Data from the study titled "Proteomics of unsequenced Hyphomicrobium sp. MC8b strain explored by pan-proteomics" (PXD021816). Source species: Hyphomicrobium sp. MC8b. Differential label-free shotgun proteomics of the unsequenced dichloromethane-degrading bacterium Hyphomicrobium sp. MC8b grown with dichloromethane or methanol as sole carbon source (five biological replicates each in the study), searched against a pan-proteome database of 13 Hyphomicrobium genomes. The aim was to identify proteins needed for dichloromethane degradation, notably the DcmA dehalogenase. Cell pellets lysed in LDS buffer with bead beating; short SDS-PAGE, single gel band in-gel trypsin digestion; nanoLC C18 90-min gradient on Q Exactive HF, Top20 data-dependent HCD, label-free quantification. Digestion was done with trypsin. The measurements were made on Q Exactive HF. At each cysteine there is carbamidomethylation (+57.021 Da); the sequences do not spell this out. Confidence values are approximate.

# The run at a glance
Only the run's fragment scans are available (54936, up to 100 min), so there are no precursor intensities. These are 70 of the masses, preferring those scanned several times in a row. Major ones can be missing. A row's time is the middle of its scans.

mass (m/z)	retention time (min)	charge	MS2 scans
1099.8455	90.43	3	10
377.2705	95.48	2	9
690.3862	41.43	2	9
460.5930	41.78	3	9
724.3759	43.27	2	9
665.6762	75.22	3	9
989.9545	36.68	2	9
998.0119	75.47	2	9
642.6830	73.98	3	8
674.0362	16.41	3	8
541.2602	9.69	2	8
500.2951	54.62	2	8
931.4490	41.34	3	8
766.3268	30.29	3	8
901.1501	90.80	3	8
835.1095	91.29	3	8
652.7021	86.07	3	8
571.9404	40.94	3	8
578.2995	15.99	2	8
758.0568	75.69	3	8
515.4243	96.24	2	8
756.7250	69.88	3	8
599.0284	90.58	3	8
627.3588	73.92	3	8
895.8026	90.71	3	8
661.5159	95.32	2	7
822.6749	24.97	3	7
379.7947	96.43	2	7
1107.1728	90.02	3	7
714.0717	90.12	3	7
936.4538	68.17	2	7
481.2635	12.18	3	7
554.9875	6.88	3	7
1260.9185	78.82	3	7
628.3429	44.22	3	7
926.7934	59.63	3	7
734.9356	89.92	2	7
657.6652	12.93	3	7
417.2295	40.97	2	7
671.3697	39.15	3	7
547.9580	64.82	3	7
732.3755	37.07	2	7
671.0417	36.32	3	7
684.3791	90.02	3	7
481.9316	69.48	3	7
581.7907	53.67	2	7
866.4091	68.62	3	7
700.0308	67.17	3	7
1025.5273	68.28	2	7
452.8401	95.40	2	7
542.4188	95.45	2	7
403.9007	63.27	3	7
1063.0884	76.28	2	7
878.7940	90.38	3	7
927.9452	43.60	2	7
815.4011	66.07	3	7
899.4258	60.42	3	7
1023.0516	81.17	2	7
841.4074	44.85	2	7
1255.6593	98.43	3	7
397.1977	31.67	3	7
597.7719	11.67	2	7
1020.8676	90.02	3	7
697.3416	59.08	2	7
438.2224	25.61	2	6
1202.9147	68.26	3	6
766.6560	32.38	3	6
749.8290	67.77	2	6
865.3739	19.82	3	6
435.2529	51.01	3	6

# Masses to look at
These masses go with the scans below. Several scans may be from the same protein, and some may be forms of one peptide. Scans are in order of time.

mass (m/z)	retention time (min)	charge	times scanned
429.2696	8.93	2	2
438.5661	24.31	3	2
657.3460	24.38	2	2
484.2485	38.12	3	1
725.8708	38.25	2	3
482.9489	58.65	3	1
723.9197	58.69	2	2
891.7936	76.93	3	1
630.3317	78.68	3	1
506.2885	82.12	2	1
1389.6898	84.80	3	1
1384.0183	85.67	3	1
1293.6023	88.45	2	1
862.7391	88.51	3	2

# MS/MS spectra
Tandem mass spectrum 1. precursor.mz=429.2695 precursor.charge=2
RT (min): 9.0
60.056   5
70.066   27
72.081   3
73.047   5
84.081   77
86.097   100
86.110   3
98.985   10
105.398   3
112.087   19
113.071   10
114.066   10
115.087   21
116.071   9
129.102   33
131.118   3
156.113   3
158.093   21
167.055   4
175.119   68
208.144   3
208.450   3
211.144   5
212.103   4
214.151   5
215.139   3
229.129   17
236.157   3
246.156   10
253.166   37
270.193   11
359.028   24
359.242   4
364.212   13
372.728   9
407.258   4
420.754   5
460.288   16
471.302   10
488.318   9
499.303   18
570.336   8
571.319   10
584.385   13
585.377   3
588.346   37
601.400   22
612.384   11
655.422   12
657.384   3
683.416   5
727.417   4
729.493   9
Possible peptides:
1. LRQTIAR | 99%
Ion assignments: 86.097 (imm(L/I)), 112.087 (imm(R-NH3)), 158.093 (y1-NH3), 175.119 (y1), 215.139 (internal TI), 229.129 (y2-NH3), 246.156 (y2), 253.166 (b2-NH3), 270.193 (b2), 359.242 (y3), 364.212 (y6-NH3++), 372.728 (y6++), 420.754 (prec-NH3++), 460.288 (y4), 471.302 (a4), 499.303 (b4), 570.336 (y5-H2O), 571.319 (y5-NH3), 584.385 (a5), 588.346 (y5), 612.384 (b5), 655.422 (a6), 683.416 (b6), 727.417 (y6-NH3)

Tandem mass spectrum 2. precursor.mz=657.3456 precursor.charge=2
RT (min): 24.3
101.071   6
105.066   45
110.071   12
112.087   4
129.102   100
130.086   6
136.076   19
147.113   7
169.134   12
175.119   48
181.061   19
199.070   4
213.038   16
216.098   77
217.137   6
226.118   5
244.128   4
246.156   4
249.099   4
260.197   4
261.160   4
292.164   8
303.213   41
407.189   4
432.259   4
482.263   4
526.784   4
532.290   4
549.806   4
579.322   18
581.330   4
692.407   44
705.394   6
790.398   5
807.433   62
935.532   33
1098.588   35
Possible peptides:
1. SQYKDIFEKR | 99%
Ion assignments: 101.071 (imm(Q)), 112.087 (imm(R-NH3)), 136.076 (imm(Y)), 175.119 (y1), 199.070 (b2-NH3), 216.098 (b2), 244.128 (internal KD), 261.160 (internal IF), 292.164 (internal YK), 303.213 (y2), 407.189 (internal YKD), 432.259 (y3), 549.806 (y8++), 579.322 (y4), 692.407 (y5), 790.398 (y6-NH3), 807.433 (y6), 935.532 (y7), 1098.588 (y8)

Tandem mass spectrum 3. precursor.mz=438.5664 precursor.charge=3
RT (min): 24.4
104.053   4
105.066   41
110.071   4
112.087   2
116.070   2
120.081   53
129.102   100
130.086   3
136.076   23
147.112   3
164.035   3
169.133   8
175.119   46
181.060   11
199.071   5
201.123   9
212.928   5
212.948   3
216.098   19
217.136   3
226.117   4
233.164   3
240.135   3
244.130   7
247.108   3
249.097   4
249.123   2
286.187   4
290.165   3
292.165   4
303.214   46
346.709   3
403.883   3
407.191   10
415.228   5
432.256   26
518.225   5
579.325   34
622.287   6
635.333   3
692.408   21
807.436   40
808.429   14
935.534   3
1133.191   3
The same neutral mass as scan 2, in a different charge state and at about the same time. Recurring here: scan 2's b2, y1, y2, y3, y4, y5, y6 and y7.
Possible peptides:
1. SQYKDIFEKR | 99%
Ion assignments: 112.087 (imm(R-NH3)), 120.081 (imm(F)), 136.076 (imm(Y)), 175.119 (y1), 199.071 (b2-NH3), 216.098 (b2), 244.130 (internal KD), 286.187 (y2-NH3), 290.165 (y4++), 292.165 (internal YK), 303.214 (y2), 346.709 (y5++), 407.191 (internal YKD), 415.228 (y3-NH3), 432.256 (y3), 579.325 (y4), 622.287 (b5), 692.408 (y5), 807.436 (y6), 935.534 (y7)

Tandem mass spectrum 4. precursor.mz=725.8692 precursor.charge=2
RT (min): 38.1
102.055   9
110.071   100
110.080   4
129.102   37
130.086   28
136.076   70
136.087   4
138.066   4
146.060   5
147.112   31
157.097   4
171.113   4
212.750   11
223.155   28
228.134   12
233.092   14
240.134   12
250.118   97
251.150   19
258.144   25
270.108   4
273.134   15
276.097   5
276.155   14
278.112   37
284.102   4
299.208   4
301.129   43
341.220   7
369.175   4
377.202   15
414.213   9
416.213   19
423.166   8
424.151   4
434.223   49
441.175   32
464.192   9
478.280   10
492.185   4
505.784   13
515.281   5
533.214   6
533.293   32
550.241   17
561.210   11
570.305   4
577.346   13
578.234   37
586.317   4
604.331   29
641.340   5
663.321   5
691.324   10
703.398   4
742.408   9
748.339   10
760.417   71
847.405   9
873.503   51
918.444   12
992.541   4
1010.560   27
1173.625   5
Possible peptides:
1. NYYHIGVAVGTEK | 99%
Ion assignments: 102.055 (imm(E)), 110.071 (imm(H)), 129.102 (y1-H2O), 130.086 (y1-NH3), 136.076 (imm(Y)), 147.112 (y1), 157.097 (internal GV), 171.113 (internal IG), 223.155 (internal HI-CO), 228.134 (internal GVA), 250.118 (a2), 251.150 (internal HI), 258.144 (y2-H2O), 273.134 (internal YH-CO), 276.155 (y2), 278.112 (b2), 301.129 (internal YH), 341.220 (internal IGVA), 377.202 (y3), 414.213 (internal YHI), 416.213 (y4-H2O), 423.166 (b3-H2O), 424.151 (b3-NH3), 434.223 (y4), 441.175 (b3), 464.192 (internal YYH), 505.784 (y10++), 515.281 (y5-H2O), 533.293 (y5), 550.241 (a4), 561.210 (b4-NH3), 578.234 (b4), 586.317 (y6-H2O), 604.331 (y6), 663.321 (a5), 691.324 (b5), 703.398 (y7), 742.408 (y8-H2O), 748.339 (b6), 760.417 (y8), 847.405 (b7), 873.503 (y9), 918.444 (b8), 992.541 (y10-H2O), 1010.560 (y10), 1173.625 (y11)

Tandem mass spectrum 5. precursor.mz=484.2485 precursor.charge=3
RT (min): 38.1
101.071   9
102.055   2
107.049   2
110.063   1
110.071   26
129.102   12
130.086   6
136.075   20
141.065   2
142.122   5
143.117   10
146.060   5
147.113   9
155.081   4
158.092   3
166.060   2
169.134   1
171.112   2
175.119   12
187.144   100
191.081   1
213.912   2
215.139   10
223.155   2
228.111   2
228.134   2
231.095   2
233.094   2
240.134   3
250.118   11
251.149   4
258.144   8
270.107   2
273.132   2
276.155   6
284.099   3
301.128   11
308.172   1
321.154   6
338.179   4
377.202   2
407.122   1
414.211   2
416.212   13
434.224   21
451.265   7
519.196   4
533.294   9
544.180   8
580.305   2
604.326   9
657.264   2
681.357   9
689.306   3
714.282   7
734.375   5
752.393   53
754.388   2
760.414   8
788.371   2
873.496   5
The same neutral mass as scan 4, at another charge and at about the same time. Recurring here: scan 4's y1, y2, y3, y4, y5, y6, y8 and y9.
Possible peptides:
1. NYYHIGVAVGTEK | 99%
Ion assignments: 102.055 (imm(E)), 110.071 (imm(H)), 129.102 (y1-H2O), 130.086 (y1-NH3), 136.075 (imm(Y)), 147.113 (y1), 228.134 (internal GVA), 250.118 (a2), 258.144 (y2-H2O), 276.155 (y2), 308.172 (internal HIG), 377.202 (y3), 414.211 (internal YHI), 416.212 (y4-H2O), 434.224 (y4), 533.294 (y5), 604.326 (y6), 760.414 (y8), 873.496 (y9)
Looks chimeric with: TIATEIYR/2 at m/z 483.77, with 175.119 (y1), 215.139 (b2), 338.179 (y2), 451.265 (y3), 580.305 (y4), 681.357 (y5), 752.393 (y6)

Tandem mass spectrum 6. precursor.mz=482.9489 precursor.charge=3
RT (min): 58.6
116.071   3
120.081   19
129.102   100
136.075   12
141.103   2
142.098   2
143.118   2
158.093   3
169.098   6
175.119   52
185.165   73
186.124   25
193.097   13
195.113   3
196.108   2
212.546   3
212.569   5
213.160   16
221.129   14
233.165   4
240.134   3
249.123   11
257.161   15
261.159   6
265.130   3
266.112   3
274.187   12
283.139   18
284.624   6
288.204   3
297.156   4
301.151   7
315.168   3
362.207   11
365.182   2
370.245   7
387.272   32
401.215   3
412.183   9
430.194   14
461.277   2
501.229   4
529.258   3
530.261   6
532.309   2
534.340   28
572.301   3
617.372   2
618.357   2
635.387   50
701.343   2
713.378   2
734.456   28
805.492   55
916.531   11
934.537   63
Possible peptides:
1. IVDGKEAVTFLVR | 99%
Ion assignments: 120.081 (imm(F)), 158.093 (y1-NH3), 175.119 (y1), 185.165 (a2), 186.124 (internal GK), 213.160 (b2), 221.129 (internal TF-CO), 233.165 (internal FL-CO), 249.123 (internal TF), 257.161 (y2-NH3), 261.159 (internal FL), 274.187 (y2), 297.156 (internal GKE-H2O), 301.151 (internal DGK), 315.168 (internal GKE), 362.207 (internal TFL), 370.245 (y3-NH3), 387.272 (y3), 430.194 (internal DGKE), 461.277 (internal VTFL), 534.340 (y4), 617.372 (y5-H2O), 618.357 (y5-NH3), 635.387 (y5), 713.378 (b7), 734.456 (y6), 805.492 (y7), 916.531 (y8-H2O), 934.537 (y8)

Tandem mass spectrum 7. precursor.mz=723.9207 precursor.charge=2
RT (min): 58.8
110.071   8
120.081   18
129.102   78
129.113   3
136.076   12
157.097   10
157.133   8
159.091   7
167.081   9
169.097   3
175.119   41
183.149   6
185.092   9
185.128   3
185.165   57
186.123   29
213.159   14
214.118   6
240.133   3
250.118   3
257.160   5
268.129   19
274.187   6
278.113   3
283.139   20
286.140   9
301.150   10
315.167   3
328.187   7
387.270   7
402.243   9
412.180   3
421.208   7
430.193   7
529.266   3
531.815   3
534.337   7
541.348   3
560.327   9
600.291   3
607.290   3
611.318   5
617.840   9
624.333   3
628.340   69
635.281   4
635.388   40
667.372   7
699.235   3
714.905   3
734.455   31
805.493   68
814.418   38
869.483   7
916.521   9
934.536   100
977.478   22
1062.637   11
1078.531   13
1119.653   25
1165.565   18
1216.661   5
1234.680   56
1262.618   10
Same neutral mass as scan 6, in a different charge state and at about the same time. Recurring here: that scan's y1, y2, y3, y4, y5, y6, y7 and y8.
Possible peptides:
1. IVDGKEAVTFLVR | 99%
Ion assignments: 120.081 (imm(F)), 129.113 (imm(R)), 175.119 (y1), 185.165 (a2), 186.123 (internal GK), 213.159 (b2), 257.160 (y2-NH3), 274.187 (y2), 301.150 (internal DGK), 315.167 (internal GKE), 328.187 (b3), 387.270 (y3), 430.193 (internal DGKE), 531.815 (y9++), 534.337 (y4), 560.327 (y10++), 617.840 (y11++), 624.333 (b6-H2O), 628.340 (b12-NH3++), 635.388 (y5), 667.372 (y12++), 714.905 (prec-H2O++), 734.455 (y6), 805.493 (y7), 916.521 (y8-H2O), 934.536 (y8), 1062.637 (y9), 1119.653 (y10), 1216.661 (y11-H2O), 1234.680 (y11)

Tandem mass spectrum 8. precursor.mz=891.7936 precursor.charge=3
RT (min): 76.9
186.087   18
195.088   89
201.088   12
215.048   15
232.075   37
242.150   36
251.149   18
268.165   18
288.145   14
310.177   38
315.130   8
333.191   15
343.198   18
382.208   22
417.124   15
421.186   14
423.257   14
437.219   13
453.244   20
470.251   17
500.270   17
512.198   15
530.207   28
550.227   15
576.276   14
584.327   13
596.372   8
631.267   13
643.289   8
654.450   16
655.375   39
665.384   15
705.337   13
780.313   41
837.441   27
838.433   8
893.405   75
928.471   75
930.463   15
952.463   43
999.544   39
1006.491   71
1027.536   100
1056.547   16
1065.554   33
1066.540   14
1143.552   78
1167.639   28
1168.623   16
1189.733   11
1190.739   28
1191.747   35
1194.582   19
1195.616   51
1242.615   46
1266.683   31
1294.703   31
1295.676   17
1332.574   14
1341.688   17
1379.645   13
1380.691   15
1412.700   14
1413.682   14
Possible peptides: no confident match

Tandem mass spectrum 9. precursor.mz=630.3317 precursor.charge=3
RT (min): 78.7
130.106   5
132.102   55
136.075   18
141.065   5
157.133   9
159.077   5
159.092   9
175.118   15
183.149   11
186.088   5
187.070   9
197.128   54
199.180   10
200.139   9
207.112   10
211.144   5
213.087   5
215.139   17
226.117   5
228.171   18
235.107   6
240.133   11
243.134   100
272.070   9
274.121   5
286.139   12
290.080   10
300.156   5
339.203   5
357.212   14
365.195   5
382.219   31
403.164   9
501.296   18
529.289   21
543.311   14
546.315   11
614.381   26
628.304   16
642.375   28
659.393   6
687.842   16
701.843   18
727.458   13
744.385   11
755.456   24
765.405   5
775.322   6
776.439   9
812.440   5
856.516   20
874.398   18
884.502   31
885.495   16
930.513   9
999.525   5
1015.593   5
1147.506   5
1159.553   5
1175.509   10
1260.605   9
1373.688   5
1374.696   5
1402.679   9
Possible peptides:
1. VKECLEDPQRFILEL | 90%
Ion assignments: 132.102 (y1), 211.144 (b2-NH3), 228.171 (b2), 243.134 (y2-H2O), 339.203 (b3-H2O), 357.212 (b3), 382.219 (internal PQR), 403.164 (internal ECL), 529.289 (internal PQRF), 628.304 (b10++), 642.375 (internal PQRFI), 701.843 (b11++), 755.456 (internal PQRFIL), 874.398 (b7), 1015.593 (y8), 1402.679 (b11)

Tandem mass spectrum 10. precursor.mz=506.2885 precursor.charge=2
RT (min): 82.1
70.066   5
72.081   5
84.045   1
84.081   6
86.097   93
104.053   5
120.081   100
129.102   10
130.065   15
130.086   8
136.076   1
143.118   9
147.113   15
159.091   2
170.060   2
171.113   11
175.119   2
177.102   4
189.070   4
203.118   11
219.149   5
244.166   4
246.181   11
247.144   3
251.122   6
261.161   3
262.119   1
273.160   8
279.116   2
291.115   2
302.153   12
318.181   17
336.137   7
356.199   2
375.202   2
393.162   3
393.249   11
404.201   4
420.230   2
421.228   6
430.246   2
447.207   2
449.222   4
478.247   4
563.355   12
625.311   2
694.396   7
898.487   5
Possible peptides:
1. LGFMGLFVK | 99%
Ion assignments: 72.081 (imm(V)), 84.081 (imm(K-NH3)), 86.097 (imm(L/I)), 104.053 (imm(M)), 120.081 (imm(F)), 129.102 (y1-H2O), 130.086 (y1-NH3), 143.118 (a2), 147.113 (y1), 171.113 (b2), 189.070 (internal MG), 219.149 (internal FV-CO), 246.181 (y2), 247.144 (internal FV), 251.122 (internal FM-CO), 261.161 (internal LF), 279.116 (internal FM), 302.153 (internal MGL), 318.181 (b3), 336.137 (internal GFM), 393.162 (internal GFMG), 393.249 (y3), 421.228 (a4), 449.222 (b4), 563.355 (y5), 694.396 (y6), 898.487 (y8)

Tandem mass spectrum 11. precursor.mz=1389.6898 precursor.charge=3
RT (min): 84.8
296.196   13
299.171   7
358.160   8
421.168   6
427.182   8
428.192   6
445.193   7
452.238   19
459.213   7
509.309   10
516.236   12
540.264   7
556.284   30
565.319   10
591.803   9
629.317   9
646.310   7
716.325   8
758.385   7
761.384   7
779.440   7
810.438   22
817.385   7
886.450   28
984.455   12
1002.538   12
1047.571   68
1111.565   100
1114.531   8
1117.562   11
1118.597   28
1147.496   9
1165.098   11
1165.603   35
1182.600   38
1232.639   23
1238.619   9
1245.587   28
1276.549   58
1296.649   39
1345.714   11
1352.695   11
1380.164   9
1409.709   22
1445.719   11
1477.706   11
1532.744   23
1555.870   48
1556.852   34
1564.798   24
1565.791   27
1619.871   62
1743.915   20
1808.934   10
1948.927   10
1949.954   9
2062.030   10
Possible peptides:
1. LSIEDMQGGTFTISNGGVYGSLMSTPILNAPQSGILGM(+15.99)HR as its M+1 isotope | 70%
2. LSIEDMQGGTFTISNGGVYGSLMSTPILNAPQSGILGMH(+15.99)R as its M+1 isotope | 10%
3. LSIEDMQGGTFTISN(+0.98)GGVYGSLMSTPILNAPQSGILGM(+15.99)HR | 5%
Ion assignments (best match): 296.196 (b3-H2O), 299.171 (internal LNA), 358.160 (internal IED), 445.193 (internal SIED), 452.238 (y4-CH4SO), 459.213 (y3), 509.309 (internal PILNA), 516.236 (y4), 540.264 (b5-H2O), 556.284 (y10++), 565.319 (y5-CH4SO), 591.803 (y11++), 629.317 (y5), 810.438 (y15++), 817.385 (b7), 886.450 (y8), 1047.571 (y10-CH4SO), 1111.565 (y10), 1118.597 (y11-CH4SO), 1182.600 (y11), 1232.639 (y12-CH4SO), 1296.649 (y12), 1409.709 (y13), 1555.870 (y15-CH4SO), 1619.871 (y15)

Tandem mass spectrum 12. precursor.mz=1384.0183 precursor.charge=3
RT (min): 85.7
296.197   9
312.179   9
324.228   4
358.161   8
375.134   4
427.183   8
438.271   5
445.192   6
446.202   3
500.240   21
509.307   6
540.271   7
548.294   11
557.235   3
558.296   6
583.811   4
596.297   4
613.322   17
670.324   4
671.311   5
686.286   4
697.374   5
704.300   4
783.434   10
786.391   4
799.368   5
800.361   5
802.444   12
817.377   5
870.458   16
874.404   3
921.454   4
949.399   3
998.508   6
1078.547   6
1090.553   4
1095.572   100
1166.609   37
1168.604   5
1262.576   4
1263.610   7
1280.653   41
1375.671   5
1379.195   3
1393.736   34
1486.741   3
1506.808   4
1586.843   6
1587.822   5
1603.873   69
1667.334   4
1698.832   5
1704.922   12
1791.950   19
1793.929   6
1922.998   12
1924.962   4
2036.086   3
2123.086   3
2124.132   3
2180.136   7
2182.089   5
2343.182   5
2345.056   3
Possible peptides:
1. LSIEDMQGGTFTISNGGVYGSLMSTPILNAPQSGILGMHR | 99%
Ion assignments: 296.197 (b3-H2O), 312.179 (y2), 324.228 (internal PIL), 358.161 (internal IED), 375.134 (internal DMQ), 438.271 (internal PILN), 445.192 (internal SIED), 500.240 (y4), 509.307 (internal PILNA), 540.271 (b5-H2O), 548.294 (y10++), 583.811 (y11++), 596.297 (y5-NH3), 613.322 (y5), 671.311 (b6-H2O), 697.374 (y13++), 783.434 (y7), 799.368 (b7-H2O), 800.361 (b7-NH3), 802.444 (y15++), 817.377 (b7), 870.458 (y8), 874.404 (b8), 998.508 (y9), 1078.547 (y10-NH3), 1090.553 (y21++), 1095.572 (y10), 1166.609 (y11), 1262.576 (b12-H2O), 1263.610 (y12-NH3), 1280.653 (y12), 1375.671 (b13-H2O), 1379.195 (y27++), 1393.736 (y13), 1506.808 (y14), 1586.843 (y15-NH3), 1603.873 (y15), 1667.334 (y33++), 1704.922 (y16), 1791.950 (y17), 1922.998 (y18), 2036.086 (y19), 2123.086 (y20), 2180.136 (y21), 2343.182 (y22)

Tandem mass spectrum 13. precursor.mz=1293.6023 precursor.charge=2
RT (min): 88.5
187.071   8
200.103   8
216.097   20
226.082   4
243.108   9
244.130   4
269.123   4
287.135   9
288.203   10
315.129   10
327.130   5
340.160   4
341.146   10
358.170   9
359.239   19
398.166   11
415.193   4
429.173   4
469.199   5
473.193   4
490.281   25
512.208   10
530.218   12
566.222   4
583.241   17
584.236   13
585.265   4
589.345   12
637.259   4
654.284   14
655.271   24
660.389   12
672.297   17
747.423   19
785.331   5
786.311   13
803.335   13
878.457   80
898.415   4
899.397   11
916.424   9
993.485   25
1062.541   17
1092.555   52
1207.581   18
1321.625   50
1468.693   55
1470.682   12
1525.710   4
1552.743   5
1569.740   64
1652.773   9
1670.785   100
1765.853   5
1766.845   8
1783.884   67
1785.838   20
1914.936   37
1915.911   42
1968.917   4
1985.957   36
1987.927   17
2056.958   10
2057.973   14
Possible peptides:
1. DAQNTAAMLTTFNDVDMSAVMALR | 99%
Ion assignments: 187.071 (b2), 200.103 (internal AQ), 216.097 (internal NT), 243.108 (internal QN), 244.130 (internal TAA), 287.135 (a3), 288.203 (y2), 315.129 (b3), 358.170 (internal NTAA), 359.239 (y3), 415.193 (internal AQNT), 429.173 (b4), 490.281 (y4), 512.208 (b5-H2O), 530.218 (b5), 583.241 (b6-H2O), 584.236 (b6-NH3), 589.345 (y5), 654.284 (b7-H2O), 655.271 (b7-NH3), 660.389 (y6), 672.297 (b7), 747.423 (y7), 785.331 (b8-H2O), 786.311 (b8-NH3), 803.335 (b8), 878.457 (y8), 898.415 (b9-H2O), 899.397 (b9-NH3), 916.424 (b9), 993.485 (y9), 1092.555 (y10), 1207.581 (y11), 1321.625 (y12), 1468.693 (y13), 1569.740 (y14), 1652.773 (y15-H2O), 1670.785 (y15), 1765.853 (y16-H2O), 1766.845 (y16-NH3), 1783.884 (y16), 1914.936 (y17), 1968.917 (y18-NH3), 1985.957 (y18), 2056.958 (y19), 2057.973 (y19 iso1)

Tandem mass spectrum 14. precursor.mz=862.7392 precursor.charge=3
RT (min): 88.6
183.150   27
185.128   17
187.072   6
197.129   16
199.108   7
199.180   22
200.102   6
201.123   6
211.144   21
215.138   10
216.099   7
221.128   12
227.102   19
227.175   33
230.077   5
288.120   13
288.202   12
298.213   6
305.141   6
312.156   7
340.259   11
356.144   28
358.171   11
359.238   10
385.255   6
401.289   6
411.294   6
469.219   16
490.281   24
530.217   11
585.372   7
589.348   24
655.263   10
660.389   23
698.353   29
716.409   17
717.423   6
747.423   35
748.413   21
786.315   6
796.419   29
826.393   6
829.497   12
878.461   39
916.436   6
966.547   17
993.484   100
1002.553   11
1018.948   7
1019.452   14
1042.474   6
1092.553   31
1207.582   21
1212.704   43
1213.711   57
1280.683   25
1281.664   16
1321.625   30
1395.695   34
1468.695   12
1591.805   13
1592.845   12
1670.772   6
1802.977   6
The same neutral mass as scan 13, at another charge and at about the same time. The peaks in common include scan 13's y7, y8, y9, y10, y11, y12, y13 and y15.
Possible peptides:
1. DAQNTAAMLTTFNDVDMSAVMALR | 99%
Ion assignments: 187.072 (b2), 288.202 (y2), 358.171 (internal NTAA), 359.238 (y3), 490.281 (y4), 530.217 (b5), 589.348 (y5), 655.263 (b7-NH3), 660.389 (y6), 747.423 (y7), 786.315 (b8-NH3), 878.461 (y8), 993.484 (y9), 1092.553 (y10), 1207.582 (y11), 1321.625 (y12), 1468.695 (y13), 1670.772 (y15)

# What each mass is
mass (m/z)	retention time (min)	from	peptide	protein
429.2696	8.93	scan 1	LRQTIAR	Dihydrolipoyllysine-residue succinyltransferase component of 2-oxoglutarate dehydrogenase complex (A0A1I7NSC6)
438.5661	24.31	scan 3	SQYKDIFEKR	Dihydrolipoyllysine-residue succinyltransferase component of 2-oxoglutarate dehydrogenase complex (A0A1I7NSC6)
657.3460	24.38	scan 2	SQYKDIFEKR	Dihydrolipoyllysine-residue succinyltransferase component of 2-oxoglutarate dehydrogenase complex (A0A1I7NSC6)
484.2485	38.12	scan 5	NYYHIGVAVGTEK	Dihydrolipoyllysine-residue succinyltransferase component of 2-oxoglutarate dehydrogenase complex (A0A1I7NSC6)
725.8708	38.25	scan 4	NYYHIGVAVGTEK	Dihydrolipoyllysine-residue succinyltransferase component of 2-oxoglutarate dehydrogenase complex (A0A1I7NSC6)
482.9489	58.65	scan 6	IVDGKEAVTFLVR	a variant or close relative of Dihydrolipoyllysine-residue succinyltransferase component of 2-oxoglutarate dehydrogenase complex (A0A1I7NSC6)
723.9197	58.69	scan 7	IVDGKEAVTFLVR	a variant or close relative of Dihydrolipoyllysine-residue succinyltransferase component of 2-oxoglutarate dehydrogenase complex (A0A1I7NSC6)
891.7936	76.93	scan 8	unknown	-
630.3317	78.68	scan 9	VKECLEDPQRFILEL	Dihydrolipoyllysine-residue succinyltransferase component of 2-oxoglutarate dehydrogenase complex (A0A1I7NSC6)
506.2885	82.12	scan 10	LGFMGLFVK	Dihydrolipoyllysine-residue succinyltransferase component of 2-oxoglutarate dehydrogenase complex (A0A1I7NSC6)
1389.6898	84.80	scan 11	LSIEDMQGGTFTISNGGVYGSLMSTPILNAPQSGILGM(+15.99)HR as its M+1 isotope (modification uncertain)	Dihydrolipoyllysine-residue succinyltransferase component of 2-oxoglutarate dehydrogenase complex (A0A1I7NSC6)
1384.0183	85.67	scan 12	LSIEDMQGGTFTISNGGVYGSLMSTPILNAPQSGILGMHR	Dihydrolipoyllysine-residue succinyltransferase component of 2-oxoglutarate dehydrogenase complex (A0A1I7NSC6)
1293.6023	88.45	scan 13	DAQNTAAMLTTFNDVDMSAVMALR	Dihydrolipoyllysine-residue succinyltransferase component of 2-oxoglutarate dehydrogenase complex (A0A1I7NSC6)
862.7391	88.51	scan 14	DAQNTAAMLTTFNDVDMSAVMALR	Dihydrolipoyllysine-residue succinyltransferase component of 2-oxoglutarate dehydrogenase complex (A0A1I7NSC6)

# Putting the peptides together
- Scans 1, 2, 3, 4, 5, 6, 7, 9, 10, 11, 12, 13 and 14: 8 peptides of Dihydrolipoyllysine-residue succinyltransferase component of 2-oxoglutarate dehydrogenase complex (SAMN04488557_3218, A0A1I7NSC6, Hyphomicrobium facile) or of its close relatives.